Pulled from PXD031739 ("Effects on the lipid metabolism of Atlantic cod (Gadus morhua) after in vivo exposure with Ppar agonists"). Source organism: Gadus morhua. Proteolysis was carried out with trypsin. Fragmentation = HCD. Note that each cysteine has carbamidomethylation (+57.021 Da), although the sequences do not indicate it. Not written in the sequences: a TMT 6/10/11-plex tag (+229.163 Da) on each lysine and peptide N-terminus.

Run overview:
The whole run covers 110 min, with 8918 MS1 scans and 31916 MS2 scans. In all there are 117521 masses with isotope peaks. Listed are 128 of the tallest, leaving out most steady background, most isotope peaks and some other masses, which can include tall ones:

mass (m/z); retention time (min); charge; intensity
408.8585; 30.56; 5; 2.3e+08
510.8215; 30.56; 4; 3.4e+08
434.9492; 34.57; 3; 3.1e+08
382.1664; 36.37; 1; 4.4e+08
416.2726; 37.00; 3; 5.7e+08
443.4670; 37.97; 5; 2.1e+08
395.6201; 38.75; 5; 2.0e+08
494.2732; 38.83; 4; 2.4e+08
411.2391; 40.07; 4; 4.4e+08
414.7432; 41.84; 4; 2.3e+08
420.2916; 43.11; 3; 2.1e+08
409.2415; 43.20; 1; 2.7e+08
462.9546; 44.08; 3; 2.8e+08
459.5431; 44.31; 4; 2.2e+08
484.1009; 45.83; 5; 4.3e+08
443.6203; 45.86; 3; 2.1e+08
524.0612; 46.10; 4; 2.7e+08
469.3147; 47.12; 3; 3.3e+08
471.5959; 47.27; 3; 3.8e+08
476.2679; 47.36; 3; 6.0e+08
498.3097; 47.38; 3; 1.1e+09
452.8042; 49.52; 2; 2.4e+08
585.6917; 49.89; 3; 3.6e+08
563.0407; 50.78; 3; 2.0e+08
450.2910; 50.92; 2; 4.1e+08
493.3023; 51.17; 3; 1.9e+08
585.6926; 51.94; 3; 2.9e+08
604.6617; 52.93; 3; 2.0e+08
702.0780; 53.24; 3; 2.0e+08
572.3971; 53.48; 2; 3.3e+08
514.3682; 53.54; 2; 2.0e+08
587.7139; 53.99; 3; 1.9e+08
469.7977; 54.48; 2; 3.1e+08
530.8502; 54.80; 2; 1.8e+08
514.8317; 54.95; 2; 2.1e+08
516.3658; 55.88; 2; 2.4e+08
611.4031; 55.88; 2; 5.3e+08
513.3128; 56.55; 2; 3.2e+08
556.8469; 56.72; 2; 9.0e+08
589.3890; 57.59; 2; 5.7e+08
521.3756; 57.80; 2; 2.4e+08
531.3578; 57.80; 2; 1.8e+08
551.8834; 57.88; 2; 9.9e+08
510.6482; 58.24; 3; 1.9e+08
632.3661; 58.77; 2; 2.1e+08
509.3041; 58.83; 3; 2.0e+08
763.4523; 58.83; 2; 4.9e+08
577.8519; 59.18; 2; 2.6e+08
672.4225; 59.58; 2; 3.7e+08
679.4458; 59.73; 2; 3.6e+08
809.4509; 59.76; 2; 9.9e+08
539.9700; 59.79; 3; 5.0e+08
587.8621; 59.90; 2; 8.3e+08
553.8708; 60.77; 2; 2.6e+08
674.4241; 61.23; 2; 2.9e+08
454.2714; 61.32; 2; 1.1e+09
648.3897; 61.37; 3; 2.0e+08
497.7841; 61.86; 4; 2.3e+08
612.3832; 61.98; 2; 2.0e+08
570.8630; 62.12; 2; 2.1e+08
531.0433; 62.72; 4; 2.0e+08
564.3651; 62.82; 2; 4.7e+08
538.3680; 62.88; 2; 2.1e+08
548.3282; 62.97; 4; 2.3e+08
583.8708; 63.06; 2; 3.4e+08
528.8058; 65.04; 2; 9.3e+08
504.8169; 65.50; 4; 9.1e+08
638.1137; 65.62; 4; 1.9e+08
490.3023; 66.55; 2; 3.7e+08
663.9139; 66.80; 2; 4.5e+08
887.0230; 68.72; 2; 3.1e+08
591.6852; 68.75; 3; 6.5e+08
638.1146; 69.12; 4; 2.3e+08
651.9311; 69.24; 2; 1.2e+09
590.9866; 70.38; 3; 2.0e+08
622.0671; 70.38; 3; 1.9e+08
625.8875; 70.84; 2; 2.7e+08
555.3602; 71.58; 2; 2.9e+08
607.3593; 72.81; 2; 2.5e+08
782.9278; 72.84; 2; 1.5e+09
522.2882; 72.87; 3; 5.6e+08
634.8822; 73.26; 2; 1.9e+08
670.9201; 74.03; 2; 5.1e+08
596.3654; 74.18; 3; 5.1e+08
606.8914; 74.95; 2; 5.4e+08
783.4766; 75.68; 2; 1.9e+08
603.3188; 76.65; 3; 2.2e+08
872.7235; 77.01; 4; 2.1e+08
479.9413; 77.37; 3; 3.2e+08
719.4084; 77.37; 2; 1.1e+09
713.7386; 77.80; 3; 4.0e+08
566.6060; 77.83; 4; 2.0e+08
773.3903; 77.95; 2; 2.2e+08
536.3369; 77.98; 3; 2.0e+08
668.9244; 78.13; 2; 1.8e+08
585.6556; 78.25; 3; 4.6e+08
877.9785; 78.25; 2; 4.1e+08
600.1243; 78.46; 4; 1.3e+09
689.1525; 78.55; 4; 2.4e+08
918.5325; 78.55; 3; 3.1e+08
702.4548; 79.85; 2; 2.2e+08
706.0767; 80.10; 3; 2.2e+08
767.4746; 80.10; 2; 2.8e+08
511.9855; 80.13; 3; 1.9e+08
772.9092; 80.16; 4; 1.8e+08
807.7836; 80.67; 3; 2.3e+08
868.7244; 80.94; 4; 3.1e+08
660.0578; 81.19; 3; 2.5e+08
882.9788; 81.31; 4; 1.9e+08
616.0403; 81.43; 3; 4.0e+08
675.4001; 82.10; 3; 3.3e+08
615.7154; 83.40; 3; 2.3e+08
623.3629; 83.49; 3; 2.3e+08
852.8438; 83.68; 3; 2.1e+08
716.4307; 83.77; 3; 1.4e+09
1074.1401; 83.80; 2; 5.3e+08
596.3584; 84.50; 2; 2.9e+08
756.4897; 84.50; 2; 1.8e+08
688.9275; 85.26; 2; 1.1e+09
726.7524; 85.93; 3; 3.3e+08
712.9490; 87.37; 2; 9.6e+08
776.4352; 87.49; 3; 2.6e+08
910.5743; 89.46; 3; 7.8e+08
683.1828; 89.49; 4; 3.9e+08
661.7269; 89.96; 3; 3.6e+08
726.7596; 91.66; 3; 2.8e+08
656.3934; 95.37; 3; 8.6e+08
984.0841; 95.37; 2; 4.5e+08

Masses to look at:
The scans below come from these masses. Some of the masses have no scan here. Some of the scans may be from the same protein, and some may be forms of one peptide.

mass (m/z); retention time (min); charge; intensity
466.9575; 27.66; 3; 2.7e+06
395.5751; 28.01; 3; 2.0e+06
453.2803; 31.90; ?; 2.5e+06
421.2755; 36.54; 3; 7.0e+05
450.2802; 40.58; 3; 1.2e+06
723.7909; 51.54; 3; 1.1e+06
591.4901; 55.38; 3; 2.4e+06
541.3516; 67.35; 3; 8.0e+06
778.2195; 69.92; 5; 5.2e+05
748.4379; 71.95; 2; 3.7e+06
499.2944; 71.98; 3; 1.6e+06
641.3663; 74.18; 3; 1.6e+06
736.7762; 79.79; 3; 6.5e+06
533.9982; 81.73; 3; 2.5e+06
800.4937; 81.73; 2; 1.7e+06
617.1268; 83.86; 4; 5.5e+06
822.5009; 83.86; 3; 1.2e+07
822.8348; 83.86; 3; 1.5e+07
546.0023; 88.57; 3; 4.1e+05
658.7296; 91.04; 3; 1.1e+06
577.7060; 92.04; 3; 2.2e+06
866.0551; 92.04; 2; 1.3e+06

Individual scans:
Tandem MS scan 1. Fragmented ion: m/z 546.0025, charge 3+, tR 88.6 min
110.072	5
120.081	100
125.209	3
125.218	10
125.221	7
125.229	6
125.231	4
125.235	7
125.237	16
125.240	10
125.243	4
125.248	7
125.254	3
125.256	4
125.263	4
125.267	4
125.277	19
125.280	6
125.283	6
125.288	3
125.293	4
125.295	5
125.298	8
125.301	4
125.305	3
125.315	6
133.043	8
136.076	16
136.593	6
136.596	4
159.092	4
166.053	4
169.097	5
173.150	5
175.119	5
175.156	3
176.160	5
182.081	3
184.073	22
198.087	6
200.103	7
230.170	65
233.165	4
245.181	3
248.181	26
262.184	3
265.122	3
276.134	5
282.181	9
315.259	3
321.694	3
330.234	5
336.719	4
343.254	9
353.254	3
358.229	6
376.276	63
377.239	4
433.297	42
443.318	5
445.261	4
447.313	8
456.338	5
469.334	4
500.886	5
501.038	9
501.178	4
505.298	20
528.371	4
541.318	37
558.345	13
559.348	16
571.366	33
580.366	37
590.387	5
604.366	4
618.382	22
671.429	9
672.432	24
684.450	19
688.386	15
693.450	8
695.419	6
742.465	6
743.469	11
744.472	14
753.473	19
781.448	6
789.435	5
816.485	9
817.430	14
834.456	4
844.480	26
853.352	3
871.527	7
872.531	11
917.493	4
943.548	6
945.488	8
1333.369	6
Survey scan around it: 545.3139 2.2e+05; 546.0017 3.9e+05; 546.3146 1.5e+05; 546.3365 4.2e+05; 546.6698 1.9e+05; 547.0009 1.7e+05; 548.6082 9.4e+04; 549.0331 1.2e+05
Marked peaks: y1 = 376.28; y2 = 433.30; y3 = 580.37; y4 = 693.45; b1 = 343.25; b2 = 456.34; b3 = 571.37; b4 = 684.45; b5 = 844.48; b6 = 943.55; a1 = 315.26; a5 = 816.49; Imm-F = 120.08; Imm-C(cam) = 133.04; tag ion = 230.17
Call: ILDLCVLFGK
Match confidence: 0.99

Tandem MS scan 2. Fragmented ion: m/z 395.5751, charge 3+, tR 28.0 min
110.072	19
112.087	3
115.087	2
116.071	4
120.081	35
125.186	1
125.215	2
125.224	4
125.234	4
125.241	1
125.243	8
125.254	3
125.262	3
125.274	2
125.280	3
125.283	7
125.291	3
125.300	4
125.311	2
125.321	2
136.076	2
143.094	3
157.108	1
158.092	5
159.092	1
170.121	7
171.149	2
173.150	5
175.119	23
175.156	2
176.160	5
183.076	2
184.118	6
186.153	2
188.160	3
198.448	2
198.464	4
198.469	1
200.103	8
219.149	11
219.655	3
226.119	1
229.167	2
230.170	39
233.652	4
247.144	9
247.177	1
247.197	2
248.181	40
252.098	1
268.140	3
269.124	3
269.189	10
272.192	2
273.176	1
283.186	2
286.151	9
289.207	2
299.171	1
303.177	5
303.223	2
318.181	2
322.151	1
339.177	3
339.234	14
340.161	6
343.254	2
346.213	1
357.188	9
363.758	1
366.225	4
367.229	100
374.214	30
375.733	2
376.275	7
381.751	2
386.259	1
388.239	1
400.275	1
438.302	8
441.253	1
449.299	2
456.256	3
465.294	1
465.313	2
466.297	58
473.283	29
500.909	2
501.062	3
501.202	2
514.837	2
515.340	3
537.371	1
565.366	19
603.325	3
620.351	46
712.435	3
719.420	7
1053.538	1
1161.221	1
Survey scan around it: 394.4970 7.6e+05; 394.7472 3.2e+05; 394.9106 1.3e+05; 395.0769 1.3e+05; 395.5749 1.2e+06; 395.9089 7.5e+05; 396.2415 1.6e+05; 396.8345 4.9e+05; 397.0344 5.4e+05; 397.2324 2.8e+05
Marked peaks: y1 = 175.12; y2 = 303.18; y3 = 374.21; y4 = 473.28; y5 = 620.35; y6 = 719.42; b1 = 367.23; b1^2 = 184.12; b2 = 466.30; b2^2 = 233.65; b3 = 565.37; b3^2 = 283.19; b4 = 712.44; y1-H2O = 157.11; y1-NH3 = 158.09; y2-NH3 = 286.15; y3-NH3 = 357.19; y4-NH3 = 456.26; y5-NH3 = 603.33; a1 = 339.23; a2 = 438.30; a3 = 537.37; int AQ = 200.10; int VF-CO = 219.15; int VF = 247.14; int VAQ = 299.17; int FVA = 318.18; int VVF = 346.21; Imm-H = 110.07; Imm-R-NH3 = 112.09; Imm-F = 120.08; tag ion = 230.17
Call: HVVFVAQR
Match confidence: 0.99

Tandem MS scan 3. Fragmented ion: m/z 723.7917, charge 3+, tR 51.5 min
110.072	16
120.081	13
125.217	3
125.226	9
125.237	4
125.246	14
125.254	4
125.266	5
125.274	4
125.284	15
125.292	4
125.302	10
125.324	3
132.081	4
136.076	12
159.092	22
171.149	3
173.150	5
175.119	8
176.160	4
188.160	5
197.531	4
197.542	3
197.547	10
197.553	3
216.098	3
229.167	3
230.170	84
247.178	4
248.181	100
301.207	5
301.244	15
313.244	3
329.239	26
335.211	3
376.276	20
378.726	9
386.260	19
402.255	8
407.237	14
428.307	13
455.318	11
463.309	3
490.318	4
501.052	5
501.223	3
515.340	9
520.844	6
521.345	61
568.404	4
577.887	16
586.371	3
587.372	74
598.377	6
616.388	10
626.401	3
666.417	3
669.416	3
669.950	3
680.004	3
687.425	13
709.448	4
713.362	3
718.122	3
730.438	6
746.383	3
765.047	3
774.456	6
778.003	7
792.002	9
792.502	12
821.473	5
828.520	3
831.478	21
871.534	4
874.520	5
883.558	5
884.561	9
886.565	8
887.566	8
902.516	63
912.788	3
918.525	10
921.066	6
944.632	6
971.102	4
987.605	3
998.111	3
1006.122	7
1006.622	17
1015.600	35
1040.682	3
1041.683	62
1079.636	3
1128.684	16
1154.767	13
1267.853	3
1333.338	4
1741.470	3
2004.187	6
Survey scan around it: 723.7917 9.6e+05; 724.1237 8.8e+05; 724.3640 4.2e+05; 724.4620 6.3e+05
Marked peaks: -
Call: unidentified

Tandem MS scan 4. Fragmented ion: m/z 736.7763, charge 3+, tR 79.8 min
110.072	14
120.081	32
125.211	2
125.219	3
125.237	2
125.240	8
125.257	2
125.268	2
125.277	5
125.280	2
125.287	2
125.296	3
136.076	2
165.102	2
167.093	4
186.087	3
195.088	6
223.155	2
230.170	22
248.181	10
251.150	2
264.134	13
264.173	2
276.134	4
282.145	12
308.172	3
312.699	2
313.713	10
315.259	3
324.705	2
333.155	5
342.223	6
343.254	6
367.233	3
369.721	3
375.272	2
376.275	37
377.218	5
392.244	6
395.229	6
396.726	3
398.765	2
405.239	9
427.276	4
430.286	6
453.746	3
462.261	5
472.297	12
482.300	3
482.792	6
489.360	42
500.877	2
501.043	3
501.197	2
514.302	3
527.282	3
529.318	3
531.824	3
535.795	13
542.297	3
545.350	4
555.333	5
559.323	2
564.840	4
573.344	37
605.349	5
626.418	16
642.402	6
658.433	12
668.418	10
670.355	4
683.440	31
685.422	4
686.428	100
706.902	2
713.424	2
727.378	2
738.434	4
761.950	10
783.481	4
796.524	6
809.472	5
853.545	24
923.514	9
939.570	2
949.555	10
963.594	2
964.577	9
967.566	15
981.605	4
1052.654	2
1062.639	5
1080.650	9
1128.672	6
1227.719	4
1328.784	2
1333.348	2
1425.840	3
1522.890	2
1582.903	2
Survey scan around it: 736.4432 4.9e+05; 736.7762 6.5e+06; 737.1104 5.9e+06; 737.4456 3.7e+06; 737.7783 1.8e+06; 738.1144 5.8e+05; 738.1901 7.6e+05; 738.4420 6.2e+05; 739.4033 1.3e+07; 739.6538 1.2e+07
Marked peaks: y1 = 376.28; y2 = 489.36; y3 = 626.42; y3^2 = 313.71; y4 = 683.44; y4^2 = 342.22; y5 = 796.52; y5^2 = 398.77; y6 = 853.55; y6^2 = 427.28; y7 = 981.61; y8 = 1128.67; y8^2 = 564.84; y10 = 1328.78; y11 = 1425.84; y11^2 = 713.42; y12 = 1522.89; y12^2 = 761.95; b1 = 343.25; b2 = 472.30; b3 = 573.34; b4 = 686.43; b5 = 783.48; b7 = 967.57; b8 = 1080.65; b9 = 1227.72; b13 = 1582.90; y7-NH3 = 964.58; y7-NH3^2 = 482.79; b3-H2O = 555.33; b4-H2O = 668.42; b7-H2O = 949.56; b8-H2O = 1062.64; a1 = 315.26; a3 = 545.35; a4 = 658.43; a7 = 939.57; a8 = 1052.65; int GH-CO = 167.09; int QG = 186.09; int GH = 195.09; int HL-CO = 223.16; int HL = 251.15; int PPS-H2O = 264.13; int FQ = 276.13; int PPS = 282.15; int LGH = 308.17; int FQG = 333.16; int LPPS = 395.23; int PPSLF = 542.30; int PPSLFQ = 670.36; Imm-H = 110.07; Imm-F = 120.08; tag ion = 230.17
Call: LETLPPSLFQGLGHLK
Match confidence: 0.99

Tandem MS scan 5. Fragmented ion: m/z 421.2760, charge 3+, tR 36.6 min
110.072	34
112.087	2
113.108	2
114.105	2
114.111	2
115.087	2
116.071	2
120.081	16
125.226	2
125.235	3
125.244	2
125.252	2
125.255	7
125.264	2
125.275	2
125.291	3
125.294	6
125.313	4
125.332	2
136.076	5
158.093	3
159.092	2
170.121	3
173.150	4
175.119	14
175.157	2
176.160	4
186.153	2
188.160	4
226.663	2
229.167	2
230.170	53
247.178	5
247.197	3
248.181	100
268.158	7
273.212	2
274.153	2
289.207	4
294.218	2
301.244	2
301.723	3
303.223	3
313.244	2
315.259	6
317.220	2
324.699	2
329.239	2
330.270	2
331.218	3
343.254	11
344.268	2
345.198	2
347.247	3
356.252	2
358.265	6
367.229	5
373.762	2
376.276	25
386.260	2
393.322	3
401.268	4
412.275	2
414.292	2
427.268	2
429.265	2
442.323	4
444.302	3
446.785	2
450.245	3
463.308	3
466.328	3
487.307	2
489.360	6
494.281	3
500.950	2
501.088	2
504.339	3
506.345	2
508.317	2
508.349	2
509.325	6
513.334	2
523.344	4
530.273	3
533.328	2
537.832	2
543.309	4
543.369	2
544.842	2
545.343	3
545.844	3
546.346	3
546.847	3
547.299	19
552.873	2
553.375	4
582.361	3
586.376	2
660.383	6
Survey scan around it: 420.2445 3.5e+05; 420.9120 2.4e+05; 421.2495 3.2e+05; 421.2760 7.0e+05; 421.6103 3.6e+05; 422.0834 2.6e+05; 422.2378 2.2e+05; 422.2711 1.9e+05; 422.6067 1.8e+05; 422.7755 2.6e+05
Marked peaks: -
Call: unassigned

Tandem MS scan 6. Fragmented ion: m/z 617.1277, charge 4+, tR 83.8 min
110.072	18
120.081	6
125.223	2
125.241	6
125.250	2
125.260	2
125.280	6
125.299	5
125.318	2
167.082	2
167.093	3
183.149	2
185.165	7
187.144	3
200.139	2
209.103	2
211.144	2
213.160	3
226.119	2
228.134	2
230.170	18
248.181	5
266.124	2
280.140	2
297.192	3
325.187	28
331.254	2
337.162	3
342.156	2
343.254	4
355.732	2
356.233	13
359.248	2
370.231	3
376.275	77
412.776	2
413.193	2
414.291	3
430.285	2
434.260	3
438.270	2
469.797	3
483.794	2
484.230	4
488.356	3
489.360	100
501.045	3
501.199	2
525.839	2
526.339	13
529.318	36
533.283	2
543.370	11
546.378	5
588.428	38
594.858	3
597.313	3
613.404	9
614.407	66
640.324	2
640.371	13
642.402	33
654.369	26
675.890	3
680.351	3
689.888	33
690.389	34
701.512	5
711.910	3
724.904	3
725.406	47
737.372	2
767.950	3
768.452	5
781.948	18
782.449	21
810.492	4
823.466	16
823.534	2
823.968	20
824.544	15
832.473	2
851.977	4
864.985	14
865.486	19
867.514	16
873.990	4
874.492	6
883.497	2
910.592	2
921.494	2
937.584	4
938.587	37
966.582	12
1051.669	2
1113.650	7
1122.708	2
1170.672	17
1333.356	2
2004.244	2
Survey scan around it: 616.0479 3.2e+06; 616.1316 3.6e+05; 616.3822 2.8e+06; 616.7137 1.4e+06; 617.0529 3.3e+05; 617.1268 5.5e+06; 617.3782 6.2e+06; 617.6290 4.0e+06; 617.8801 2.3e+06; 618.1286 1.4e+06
Marked peaks: y1 = 376.28; y2 = 489.36; y3 = 588.43; y4 = 701.51; b1 = 343.25; b2 = 414.29; b3 = 529.32; b4 = 642.40; b6 = 810.49; b7 = 867.51; b8 = 966.58; b9 = 1113.65; b10 = 1170.67; b11^2 = 654.37; b12^2 = 689.89; b13^2 = 725.41; b14^2 = 781.95; b15^2 = 832.47; y1-NH3 = 359.25; b15-H2O^2 = 823.47; b16-H2O^2 = 873.99; a4 = 614.41; a8 = 938.59; int LP-CO = 183.15; int LV-CO = 185.17; int HA = 209.10; int LP = 211.14; int LV = 213.16; int PAG = 226.12; int AGV = 228.13; int GHA = 266.12; int HAA = 280.14; int PAGV = 325.19; int GHAA = 337.16; int FGH = 342.16; int FGHA = 413.19; Imm-H = 110.07; Imm-F = 120.08; tag ion = 230.17; b12^2 M+1 = 690.39; b14^2 M+1 = 782.45; b15-H2O^2 M+1 = 823.97; b16-H2O^2 M+1 = 874.49
Call: LADLPAGVFGHAALTTLVLK
Match confidence: 0.99

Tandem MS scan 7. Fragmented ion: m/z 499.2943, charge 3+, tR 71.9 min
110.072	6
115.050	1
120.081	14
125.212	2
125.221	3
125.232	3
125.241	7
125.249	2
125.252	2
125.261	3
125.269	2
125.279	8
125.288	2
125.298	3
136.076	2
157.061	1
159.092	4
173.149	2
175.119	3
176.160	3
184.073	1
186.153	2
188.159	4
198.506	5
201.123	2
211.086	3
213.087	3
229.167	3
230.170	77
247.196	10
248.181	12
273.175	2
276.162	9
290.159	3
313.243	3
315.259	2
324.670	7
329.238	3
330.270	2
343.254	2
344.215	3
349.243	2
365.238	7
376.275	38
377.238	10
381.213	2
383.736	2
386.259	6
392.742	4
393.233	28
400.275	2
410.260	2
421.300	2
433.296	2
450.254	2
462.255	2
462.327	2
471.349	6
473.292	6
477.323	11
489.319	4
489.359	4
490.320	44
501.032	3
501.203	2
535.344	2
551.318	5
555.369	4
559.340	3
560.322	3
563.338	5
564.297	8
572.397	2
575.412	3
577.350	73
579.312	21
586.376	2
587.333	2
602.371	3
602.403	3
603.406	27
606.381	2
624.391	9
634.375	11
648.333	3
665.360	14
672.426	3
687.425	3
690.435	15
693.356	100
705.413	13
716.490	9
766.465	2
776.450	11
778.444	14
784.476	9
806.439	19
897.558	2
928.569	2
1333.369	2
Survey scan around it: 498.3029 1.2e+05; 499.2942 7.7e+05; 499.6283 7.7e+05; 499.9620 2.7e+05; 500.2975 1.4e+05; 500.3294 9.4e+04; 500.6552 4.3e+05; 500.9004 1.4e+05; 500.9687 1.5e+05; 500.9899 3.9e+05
Marked peaks: y1 = 376.28; y2 = 490.32; y3 = 577.35; y4 = 690.44; b1 = 393.23; b2 = 579.31; b3 = 693.36; b4 = 806.44; y2-NH3 = 473.29; y3-H2O = 559.34; y3-NH3 = 560.32; y4-H2O = 672.43; a1 = 365.24; a2 = 551.32; a3 = 665.36; a4 = 778.44; int LS = 201.12; Imm-Y = 136.08; Imm-W = 159.09; tag ion = 230.17
Call: YWNILSNK
Match confidence: 0.99

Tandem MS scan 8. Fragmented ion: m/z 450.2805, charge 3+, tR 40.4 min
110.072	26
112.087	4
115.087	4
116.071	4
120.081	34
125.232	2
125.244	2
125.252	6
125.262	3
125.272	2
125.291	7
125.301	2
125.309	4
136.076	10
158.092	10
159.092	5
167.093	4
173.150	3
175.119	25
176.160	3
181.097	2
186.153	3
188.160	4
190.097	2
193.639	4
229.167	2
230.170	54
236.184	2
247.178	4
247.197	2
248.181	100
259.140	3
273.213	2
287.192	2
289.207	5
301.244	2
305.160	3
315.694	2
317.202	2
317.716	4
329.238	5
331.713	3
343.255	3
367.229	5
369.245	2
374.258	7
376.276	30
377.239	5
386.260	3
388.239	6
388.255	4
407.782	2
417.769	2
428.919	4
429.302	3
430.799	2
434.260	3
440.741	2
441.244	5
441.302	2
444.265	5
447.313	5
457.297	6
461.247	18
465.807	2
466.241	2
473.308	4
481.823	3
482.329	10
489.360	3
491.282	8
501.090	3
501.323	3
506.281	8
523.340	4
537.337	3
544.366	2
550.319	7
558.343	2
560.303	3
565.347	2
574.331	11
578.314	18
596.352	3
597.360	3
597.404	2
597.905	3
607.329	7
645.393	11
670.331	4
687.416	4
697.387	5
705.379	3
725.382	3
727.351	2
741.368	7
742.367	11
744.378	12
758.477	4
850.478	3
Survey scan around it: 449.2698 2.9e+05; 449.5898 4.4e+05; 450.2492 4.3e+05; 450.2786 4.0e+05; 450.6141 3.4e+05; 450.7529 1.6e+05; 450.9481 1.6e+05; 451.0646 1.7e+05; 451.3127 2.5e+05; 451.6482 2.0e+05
Marked peaks: y1 = 175.12; y4 = 461.25; y5 = 574.33; y6 = 687.42; y7 = 850.48; b1^2 = 193.64; b3^2 = 331.71; b4^2 = 388.26; b6^2 = 473.31; b7^2 = 537.34; y1-NH3 = 158.09; y2-NH3 = 259.14; b2-NH3 = 482.33; b3-NH3 = 645.39; b4-NH3 = 758.48; Imm-R-NH3 = 112.09; Imm-Y = 136.08; tag ion = 230.17
Call: RLYLIGQTR
Match confidence: 0.99

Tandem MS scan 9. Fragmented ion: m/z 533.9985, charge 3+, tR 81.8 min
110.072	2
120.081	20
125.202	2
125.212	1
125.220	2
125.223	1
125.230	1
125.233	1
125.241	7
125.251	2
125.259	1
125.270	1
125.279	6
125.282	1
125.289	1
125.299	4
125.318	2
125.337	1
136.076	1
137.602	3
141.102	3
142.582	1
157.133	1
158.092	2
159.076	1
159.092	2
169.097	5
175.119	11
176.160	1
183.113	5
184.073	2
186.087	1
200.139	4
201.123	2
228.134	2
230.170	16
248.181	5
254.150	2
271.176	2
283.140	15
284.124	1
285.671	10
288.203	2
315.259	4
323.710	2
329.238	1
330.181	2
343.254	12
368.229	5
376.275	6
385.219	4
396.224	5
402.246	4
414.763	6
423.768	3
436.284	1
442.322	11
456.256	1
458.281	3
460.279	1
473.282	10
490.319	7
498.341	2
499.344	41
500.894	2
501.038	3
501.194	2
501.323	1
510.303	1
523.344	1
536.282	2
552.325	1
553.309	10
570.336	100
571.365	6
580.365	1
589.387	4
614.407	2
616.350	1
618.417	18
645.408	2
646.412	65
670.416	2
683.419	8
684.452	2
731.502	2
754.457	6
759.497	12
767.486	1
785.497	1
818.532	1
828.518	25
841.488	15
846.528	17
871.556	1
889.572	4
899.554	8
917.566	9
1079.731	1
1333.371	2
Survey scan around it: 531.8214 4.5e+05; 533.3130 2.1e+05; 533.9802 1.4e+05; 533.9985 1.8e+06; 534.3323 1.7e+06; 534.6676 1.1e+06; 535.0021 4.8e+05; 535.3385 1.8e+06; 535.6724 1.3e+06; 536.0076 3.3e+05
Marked peaks: y1 = 175.12; y2 = 288.20; y3 = 402.25; y4 = 473.28; y5 = 570.34; y5^2 = 285.67; y6 = 683.42; y7 = 754.46; y8 = 841.49; b1 = 343.25; b2 = 442.32; b3 = 499.34; b4 = 646.41; b5 = 759.50; b6 = 846.53; b7 = 917.57; y1-NH3 = 158.09; y2-NH3 = 271.18; y3-NH3 = 385.22; y4-NH3 = 456.26; y5-NH3 = 553.31; b6-H2O = 828.52; b7-H2O = 899.55; a1 = 315.26; a4 = 618.42; a5 = 731.50; a6 = 818.53; a7 = 889.57; int PA-CO = 141.10; int SA = 159.08; int PA = 169.10; int IS-H2O = 183.11; int AN = 186.09; int NI-CO = 200.14; int IS = 201.12; int NI = 228.13; int PAN = 283.14; int IPAN = 396.22; Imm-F = 120.08; tag ion = 230.17
Call: LVGFISAIPANIR
Match confidence: 0.99

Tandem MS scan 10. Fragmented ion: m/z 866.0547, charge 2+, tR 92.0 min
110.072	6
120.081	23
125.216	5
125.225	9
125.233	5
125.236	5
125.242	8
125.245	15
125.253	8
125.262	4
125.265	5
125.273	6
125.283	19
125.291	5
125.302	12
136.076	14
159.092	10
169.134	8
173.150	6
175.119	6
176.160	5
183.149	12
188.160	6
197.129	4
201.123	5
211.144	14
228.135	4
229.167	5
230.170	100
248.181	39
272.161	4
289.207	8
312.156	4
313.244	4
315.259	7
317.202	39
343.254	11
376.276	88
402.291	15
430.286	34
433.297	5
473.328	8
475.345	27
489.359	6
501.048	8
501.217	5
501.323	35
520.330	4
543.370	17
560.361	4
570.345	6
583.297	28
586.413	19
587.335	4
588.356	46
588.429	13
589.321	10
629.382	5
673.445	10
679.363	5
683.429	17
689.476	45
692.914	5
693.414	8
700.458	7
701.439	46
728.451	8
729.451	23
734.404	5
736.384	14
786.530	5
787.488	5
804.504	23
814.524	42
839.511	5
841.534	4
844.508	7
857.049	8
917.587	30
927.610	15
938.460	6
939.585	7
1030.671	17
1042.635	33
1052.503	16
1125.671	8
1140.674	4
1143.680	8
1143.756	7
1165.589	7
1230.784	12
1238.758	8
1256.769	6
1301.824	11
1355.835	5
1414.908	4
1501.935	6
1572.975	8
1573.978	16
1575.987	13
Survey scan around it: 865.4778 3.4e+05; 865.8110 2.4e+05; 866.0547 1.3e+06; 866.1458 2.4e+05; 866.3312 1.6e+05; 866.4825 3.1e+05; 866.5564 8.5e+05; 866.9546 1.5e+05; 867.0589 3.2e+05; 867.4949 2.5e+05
Marked peaks: y1 = 376.28; y2 = 475.35; y3 = 588.43; y4 = 689.48; y5 = 804.50; y6 = 917.59; y7 = 1030.67; y8 = 1143.76; y9 = 1230.78; y10 = 1301.82; y11 = 1414.91; b1 = 317.20; b2 = 430.29; b3 = 501.32; b4 = 588.36; b5 = 701.44; b6 = 814.52; b7 = 927.61; b8 = 1042.64; b9 = 1143.68; b10 = 1256.77; b11 = 1355.84; b4-H2O = 570.35; b5-H2O = 683.43; b9-H2O = 1125.67; b10-H2O = 1238.76; a1 = 289.21; a2 = 402.29; a3 = 473.33; a4 = 560.36; a5 = 673.45; a6 = 786.53; prec-H2O^2 = 857.05; int SL = 201.12; int IAS = 272.16; tag ion = 230.17
Call: SIASLILDTLVK
Match confidence: 0.99
Likely interfering peptide: SSFQGMANLIVMELGSNPLK [z=3] - y2 = 489.36; y3 = 586.41; b4 = 679.36; y4 = 700.46; b5 = 736.38; y5 = 787.49; y6 = 844.51; b7 = 938.46; b8 = 1052.50; b9 = 1165.59

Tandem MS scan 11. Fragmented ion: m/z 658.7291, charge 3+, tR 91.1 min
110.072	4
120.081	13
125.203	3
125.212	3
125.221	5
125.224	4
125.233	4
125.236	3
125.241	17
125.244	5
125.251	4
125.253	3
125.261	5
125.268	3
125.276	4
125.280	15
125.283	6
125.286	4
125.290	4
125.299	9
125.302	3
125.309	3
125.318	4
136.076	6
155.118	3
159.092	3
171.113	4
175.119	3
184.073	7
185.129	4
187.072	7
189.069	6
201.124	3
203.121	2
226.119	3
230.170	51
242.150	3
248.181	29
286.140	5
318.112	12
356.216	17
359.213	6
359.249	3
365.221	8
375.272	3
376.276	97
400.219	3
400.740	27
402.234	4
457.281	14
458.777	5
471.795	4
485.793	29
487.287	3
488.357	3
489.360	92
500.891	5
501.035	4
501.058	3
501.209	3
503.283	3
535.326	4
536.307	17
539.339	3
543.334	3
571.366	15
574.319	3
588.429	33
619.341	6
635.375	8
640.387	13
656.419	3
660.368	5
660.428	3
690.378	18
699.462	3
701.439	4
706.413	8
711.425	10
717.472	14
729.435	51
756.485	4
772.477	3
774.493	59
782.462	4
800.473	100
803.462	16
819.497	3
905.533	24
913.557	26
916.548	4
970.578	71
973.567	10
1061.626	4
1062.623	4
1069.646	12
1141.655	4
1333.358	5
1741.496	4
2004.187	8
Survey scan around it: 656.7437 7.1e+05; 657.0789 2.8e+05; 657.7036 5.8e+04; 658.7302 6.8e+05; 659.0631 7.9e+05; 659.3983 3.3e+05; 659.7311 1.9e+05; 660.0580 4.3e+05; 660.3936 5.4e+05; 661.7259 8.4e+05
Marked peaks: y1 = 376.28; y2 = 489.36; y3 = 588.43; y4 = 717.47; y5 = 774.49; y6 = 905.53; y8 = 1061.63; b1 = 359.21; b3 = 571.37; b5 = 729.44; b6 = 800.47; b7 = 913.56; b8 = 970.58; b9 = 1069.65; y1-NH3 = 359.25; y4-H2O = 699.46; y5-H2O = 756.49; b4-H2O = 640.39; b5-H2O = 711.43; b6-H2O = 782.46; a5 = 701.44; a6 = 772.48; int LG = 171.11; int AL = 185.13; int GE = 187.07; int MG = 189.07; int LS = 201.12; int ALG = 242.15; int GEV = 286.14; int MGE = 318.11; tag ion = 230.17; y8 M+1 = 1062.62
Call: EVLSAALGVMGEVLK
Match confidence: 0.99

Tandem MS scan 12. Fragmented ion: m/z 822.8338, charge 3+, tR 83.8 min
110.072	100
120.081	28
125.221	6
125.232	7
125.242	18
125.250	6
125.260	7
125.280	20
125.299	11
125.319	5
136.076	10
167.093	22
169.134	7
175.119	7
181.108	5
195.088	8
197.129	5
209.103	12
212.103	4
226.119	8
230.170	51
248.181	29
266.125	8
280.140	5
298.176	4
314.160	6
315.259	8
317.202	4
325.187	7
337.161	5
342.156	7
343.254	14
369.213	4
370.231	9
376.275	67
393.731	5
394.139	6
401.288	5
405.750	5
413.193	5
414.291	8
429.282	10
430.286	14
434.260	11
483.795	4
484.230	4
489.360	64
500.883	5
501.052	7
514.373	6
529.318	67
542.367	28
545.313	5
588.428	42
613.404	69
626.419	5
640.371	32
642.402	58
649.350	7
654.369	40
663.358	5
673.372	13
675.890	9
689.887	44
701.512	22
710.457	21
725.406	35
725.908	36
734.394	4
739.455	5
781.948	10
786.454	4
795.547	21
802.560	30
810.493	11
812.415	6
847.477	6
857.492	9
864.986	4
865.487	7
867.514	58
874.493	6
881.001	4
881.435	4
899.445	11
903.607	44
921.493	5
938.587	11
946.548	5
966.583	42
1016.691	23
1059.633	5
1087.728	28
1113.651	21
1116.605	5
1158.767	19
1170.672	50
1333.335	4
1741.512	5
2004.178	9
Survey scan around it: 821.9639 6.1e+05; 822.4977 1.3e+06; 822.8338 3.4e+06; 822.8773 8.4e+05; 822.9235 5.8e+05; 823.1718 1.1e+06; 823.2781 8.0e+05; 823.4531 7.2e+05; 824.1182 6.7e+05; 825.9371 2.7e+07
Marked peaks: y1 = 376.28; y2 = 489.36; y3 = 588.43; y4 = 701.51; y5 = 802.56; y6 = 903.61; y7 = 1016.69; y8 = 1087.73; y9 = 1158.77; b1 = 343.25; b2 = 414.29; b3 = 529.32; b4 = 642.40; b5 = 739.46; b6 = 810.49; b7 = 867.51; b8 = 966.58; b9 = 1113.65; b10 = 1170.67; b11^2 = 654.37; b12^2 = 689.89; b13^2 = 725.41; b14^2 = 781.95; a1 = 315.26; a8 = 938.59; int GH-CO = 167.09; int HA-CO = 181.11; int GH = 195.09; int HA = 209.10; int PAG = 226.12; int GHA = 266.13; int HAA = 280.14; int PAGV = 325.19; int GHAA = 337.16; int FGH = 342.16; int FGHA = 413.19; Imm-H = 110.07; Imm-F = 120.08; tag ion = 230.17; b13^2 M+1 = 725.91
Call: LADLPAGVFGHAALTTLVLK picked at isotope +1
Match confidence: 0.99

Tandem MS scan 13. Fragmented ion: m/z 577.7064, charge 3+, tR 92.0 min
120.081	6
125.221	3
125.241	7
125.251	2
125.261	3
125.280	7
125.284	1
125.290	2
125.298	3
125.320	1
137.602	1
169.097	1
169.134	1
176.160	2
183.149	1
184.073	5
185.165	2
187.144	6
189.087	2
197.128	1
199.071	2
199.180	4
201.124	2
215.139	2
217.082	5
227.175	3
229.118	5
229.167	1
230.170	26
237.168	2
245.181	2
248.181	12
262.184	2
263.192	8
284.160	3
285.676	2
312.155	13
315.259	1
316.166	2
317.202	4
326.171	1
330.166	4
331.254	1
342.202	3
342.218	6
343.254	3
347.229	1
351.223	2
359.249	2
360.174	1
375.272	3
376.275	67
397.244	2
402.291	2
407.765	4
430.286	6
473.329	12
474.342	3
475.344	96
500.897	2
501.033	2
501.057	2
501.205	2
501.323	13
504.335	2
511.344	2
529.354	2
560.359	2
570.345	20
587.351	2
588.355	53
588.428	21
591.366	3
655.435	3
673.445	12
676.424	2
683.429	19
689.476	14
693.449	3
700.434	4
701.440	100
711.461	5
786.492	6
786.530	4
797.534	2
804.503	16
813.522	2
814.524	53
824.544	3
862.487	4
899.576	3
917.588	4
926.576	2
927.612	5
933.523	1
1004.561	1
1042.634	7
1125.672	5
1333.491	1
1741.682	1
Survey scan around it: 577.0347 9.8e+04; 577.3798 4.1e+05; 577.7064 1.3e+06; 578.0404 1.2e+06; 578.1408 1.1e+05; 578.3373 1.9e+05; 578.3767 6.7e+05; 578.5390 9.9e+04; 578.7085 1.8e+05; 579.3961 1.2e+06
Same neutral mass as scan 10, in a different charge state and at about the same time. The peaks in common include that scan's b7, b8, y1, y2, y3, y4, y5 and y6.
Marked peaks: y1 = 376.28; y2 = 475.34; y3 = 588.43; y4 = 689.48; y5 = 804.50; y6 = 917.59; b1 = 317.20; b2 = 430.29; b3 = 501.32; b4 = 588.36; b5 = 701.44; b6 = 814.52; b7 = 927.61; b8 = 1042.63; y1-NH3 = 359.25; y5-H2O = 786.49; y6-H2O = 899.58; b4-H2O = 570.35; b5-H2O = 683.43; b9-H2O = 1125.67; a2 = 402.29; a3 = 473.33; a4 = 560.36; a5 = 673.45; a6 = 786.53; int TL-CO = 187.14; int DT-CO = 189.09; int TL-H2O = 197.13; int DT-H2O = 199.07; int LI-CO = 199.18; int SL = 201.12; int TL = 215.14; int DT = 217.08; int LI = 227.18; int LD = 229.12; int LDT-H2O = 312.16; int LDT = 330.17; int ILD = 342.20; tag ion = 230.17
Call: SIASLILDTLVK
Match confidence: 0.99

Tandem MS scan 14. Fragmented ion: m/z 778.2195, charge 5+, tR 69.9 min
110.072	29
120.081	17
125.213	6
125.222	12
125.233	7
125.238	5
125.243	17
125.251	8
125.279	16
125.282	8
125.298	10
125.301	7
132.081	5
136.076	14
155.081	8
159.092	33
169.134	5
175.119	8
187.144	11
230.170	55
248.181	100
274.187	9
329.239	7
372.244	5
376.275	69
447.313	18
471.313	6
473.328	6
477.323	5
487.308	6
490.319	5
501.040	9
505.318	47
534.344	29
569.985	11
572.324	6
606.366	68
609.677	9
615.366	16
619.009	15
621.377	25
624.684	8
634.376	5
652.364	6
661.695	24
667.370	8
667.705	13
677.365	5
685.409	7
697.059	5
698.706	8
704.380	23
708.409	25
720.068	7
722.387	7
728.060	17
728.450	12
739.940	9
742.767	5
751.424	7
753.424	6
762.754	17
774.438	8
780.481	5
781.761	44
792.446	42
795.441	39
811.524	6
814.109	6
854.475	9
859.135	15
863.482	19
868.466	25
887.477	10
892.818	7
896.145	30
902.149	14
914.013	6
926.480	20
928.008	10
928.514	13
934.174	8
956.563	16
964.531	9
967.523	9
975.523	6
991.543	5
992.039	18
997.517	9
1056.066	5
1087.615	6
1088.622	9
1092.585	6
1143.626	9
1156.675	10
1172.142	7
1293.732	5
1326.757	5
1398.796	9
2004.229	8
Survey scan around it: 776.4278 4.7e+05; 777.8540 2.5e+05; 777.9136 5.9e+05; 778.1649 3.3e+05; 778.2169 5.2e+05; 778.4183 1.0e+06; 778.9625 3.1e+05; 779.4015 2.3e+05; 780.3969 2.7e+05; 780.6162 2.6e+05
Marked peaks: -
Call: no reliable match

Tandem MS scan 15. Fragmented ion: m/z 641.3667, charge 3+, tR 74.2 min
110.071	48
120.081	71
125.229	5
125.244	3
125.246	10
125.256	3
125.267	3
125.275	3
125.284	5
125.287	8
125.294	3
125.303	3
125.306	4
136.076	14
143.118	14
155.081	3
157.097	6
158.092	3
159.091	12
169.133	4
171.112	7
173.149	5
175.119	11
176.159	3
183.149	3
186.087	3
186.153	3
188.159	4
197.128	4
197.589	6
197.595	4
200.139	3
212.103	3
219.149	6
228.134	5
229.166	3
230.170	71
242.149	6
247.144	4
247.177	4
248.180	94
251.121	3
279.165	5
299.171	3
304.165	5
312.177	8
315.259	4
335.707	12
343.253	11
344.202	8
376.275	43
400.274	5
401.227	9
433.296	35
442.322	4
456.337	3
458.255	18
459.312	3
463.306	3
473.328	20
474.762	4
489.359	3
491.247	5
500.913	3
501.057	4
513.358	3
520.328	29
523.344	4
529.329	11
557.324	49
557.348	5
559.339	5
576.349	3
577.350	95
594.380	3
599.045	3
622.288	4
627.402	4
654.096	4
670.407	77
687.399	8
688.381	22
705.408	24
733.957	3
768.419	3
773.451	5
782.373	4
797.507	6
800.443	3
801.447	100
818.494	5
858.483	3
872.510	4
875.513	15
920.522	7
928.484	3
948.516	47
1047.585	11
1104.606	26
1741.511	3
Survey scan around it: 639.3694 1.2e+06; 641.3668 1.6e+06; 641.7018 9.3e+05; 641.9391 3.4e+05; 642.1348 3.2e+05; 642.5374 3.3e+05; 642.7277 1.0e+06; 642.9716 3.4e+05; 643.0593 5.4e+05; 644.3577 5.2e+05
Marked peaks: y1 = 376.28; y2 = 433.30; y3 = 520.33; y4 = 577.35; y5 = 705.41; y6 = 818.49; y7 = 875.51; b2 = 458.26; b3 = 557.32; b4 = 670.41; b5 = 801.45; b6 = 948.52; b7 = 1047.59; b8 = 1104.61; y4-H2O = 559.34; y5-H2O = 687.40; y5-NH3 = 688.38; y5-H2O^2 = 344.20; y7-NH3 = 858.48; a3 = 529.33; a5 = 773.45; a6 = 920.52; int GL-CO = 143.12; int VG = 157.10; int QG-CO = 158.09; int GL = 171.11; int QG = 186.09; int FV-CO = 219.15; int LQ = 242.15; int FV = 247.14; int GLQ = 299.17; int FVG = 304.17; Imm-F = 120.08; tag ion = 230.17
Call: NNVIMFVGLQGSGK
Match confidence: 0.99

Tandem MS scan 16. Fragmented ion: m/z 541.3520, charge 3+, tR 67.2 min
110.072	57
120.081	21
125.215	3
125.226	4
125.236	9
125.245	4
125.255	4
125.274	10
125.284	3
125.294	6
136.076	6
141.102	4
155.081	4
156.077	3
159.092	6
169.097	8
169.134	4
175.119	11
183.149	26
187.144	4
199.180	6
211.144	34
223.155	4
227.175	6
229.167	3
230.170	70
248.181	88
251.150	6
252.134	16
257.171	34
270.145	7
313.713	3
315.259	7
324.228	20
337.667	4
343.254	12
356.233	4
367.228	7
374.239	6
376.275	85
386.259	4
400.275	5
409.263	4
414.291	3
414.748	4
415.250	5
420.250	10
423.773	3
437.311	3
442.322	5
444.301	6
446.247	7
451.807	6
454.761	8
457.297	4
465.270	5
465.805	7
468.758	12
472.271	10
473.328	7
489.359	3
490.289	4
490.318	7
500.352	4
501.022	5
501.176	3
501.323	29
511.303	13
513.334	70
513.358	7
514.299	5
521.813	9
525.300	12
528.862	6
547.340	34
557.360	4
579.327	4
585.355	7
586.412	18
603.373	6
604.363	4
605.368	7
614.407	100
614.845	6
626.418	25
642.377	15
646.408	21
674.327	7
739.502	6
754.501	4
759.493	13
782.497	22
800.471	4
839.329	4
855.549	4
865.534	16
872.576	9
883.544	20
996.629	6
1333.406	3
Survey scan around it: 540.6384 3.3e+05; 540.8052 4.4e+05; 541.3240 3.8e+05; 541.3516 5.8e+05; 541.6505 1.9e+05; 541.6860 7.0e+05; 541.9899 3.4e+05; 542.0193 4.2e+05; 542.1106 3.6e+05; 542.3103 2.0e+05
Marked peaks: y1 = 376.28; y2 = 513.33; y2^2 = 257.17; y3 = 626.42; y3^2 = 313.71; y4 = 739.50; b1 = 343.25; b2 = 444.30; b3 = 501.32; b4 = 614.41; b6 = 782.50; b7 = 883.54; b8 = 996.63; b7-H2O = 865.53; a1 = 315.26; a3 = 473.33; a4 = 586.41; a6 = 754.50; a7 = 855.55; int PAT-H2O = 252.13; int PAT = 270.15; Imm-H = 110.07; tag ion = 230.17
Call: LTGLPATLLHK
Match confidence: 0.99

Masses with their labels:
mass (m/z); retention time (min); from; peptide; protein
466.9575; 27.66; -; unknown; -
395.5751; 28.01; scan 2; HVVFVAQR; rps7
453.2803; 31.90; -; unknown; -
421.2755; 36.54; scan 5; unknown; -
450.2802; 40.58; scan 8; RLYLIGQTR; CYTH domain-containing protein (A0A8C4ZXU4)
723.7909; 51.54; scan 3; unknown; -
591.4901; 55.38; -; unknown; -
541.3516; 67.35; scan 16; LTGLPATLLHK; LRRNT domain-containing protein (A0A8C4Z7C2)
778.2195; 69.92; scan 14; unknown; -
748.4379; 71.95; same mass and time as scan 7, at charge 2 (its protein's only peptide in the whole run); YWNILSNK; F-box only protein 6-like (A0A8C4ZXM5) (rests on one peptide)
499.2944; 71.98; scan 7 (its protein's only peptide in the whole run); YWNILSNK; F-box only protein 6-like (A0A8C4ZXM5) (rests on one peptide)
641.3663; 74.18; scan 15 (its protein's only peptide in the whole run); NNVIMFVGLQGSGK; srp54 (rests on one peptide)
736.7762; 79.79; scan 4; LETLPPSLFQGLGHLK; LRRNT domain-containing protein (A0A8C4Z7C2)
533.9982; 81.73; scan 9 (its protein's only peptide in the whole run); LVGFISAIPANIR; Glycylpeptide N-tetradecanoyltransferase (A0A8C4ZRN8) (rests on one peptide)
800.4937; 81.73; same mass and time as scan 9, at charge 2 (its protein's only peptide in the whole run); LVGFISAIPANIR; Glycylpeptide N-tetradecanoyltransferase (A0A8C4ZRN8) (rests on one peptide)
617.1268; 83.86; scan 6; LADLPAGVFGHAALTTLVLK; LRRNT domain-containing protein (A0A8C4Z7C2)
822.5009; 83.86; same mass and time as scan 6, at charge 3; LADLPAGVFGHAALTTLVLK; LRRNT domain-containing protein (A0A8C4Z7C2)
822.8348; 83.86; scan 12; LADLPAGVFGHAALTTLVLK picked at isotope +1; LRRNT domain-containing protein (A0A8C4Z7C2)
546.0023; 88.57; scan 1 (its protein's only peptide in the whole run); ILDLCVLFGK; ascc2 (rests on one peptide)
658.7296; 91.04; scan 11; EVLSAALGVMGEVLK; CYTH domain-containing protein (A0A8C4ZXU4)
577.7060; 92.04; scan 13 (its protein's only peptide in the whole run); SIASLILDTLVK; ACTR10 (rests on one peptide)
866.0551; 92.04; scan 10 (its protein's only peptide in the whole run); SIASLILDTLVK; ACTR10 (rests on one peptide)

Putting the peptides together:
- Scans 4, 6, 12 and 16: 3 peptides of LRRNT domain-containing protein (A0A8C4Z7C2). These scans cover residues 134-153, 181-191 and 253-268 of its 362 residues.
- Scans 8 and 11: 2 peptides of CYTH domain-containing protein (A0A8C4ZXU4). These scans cover residues 128-142 and 145-153 of its 200 residues.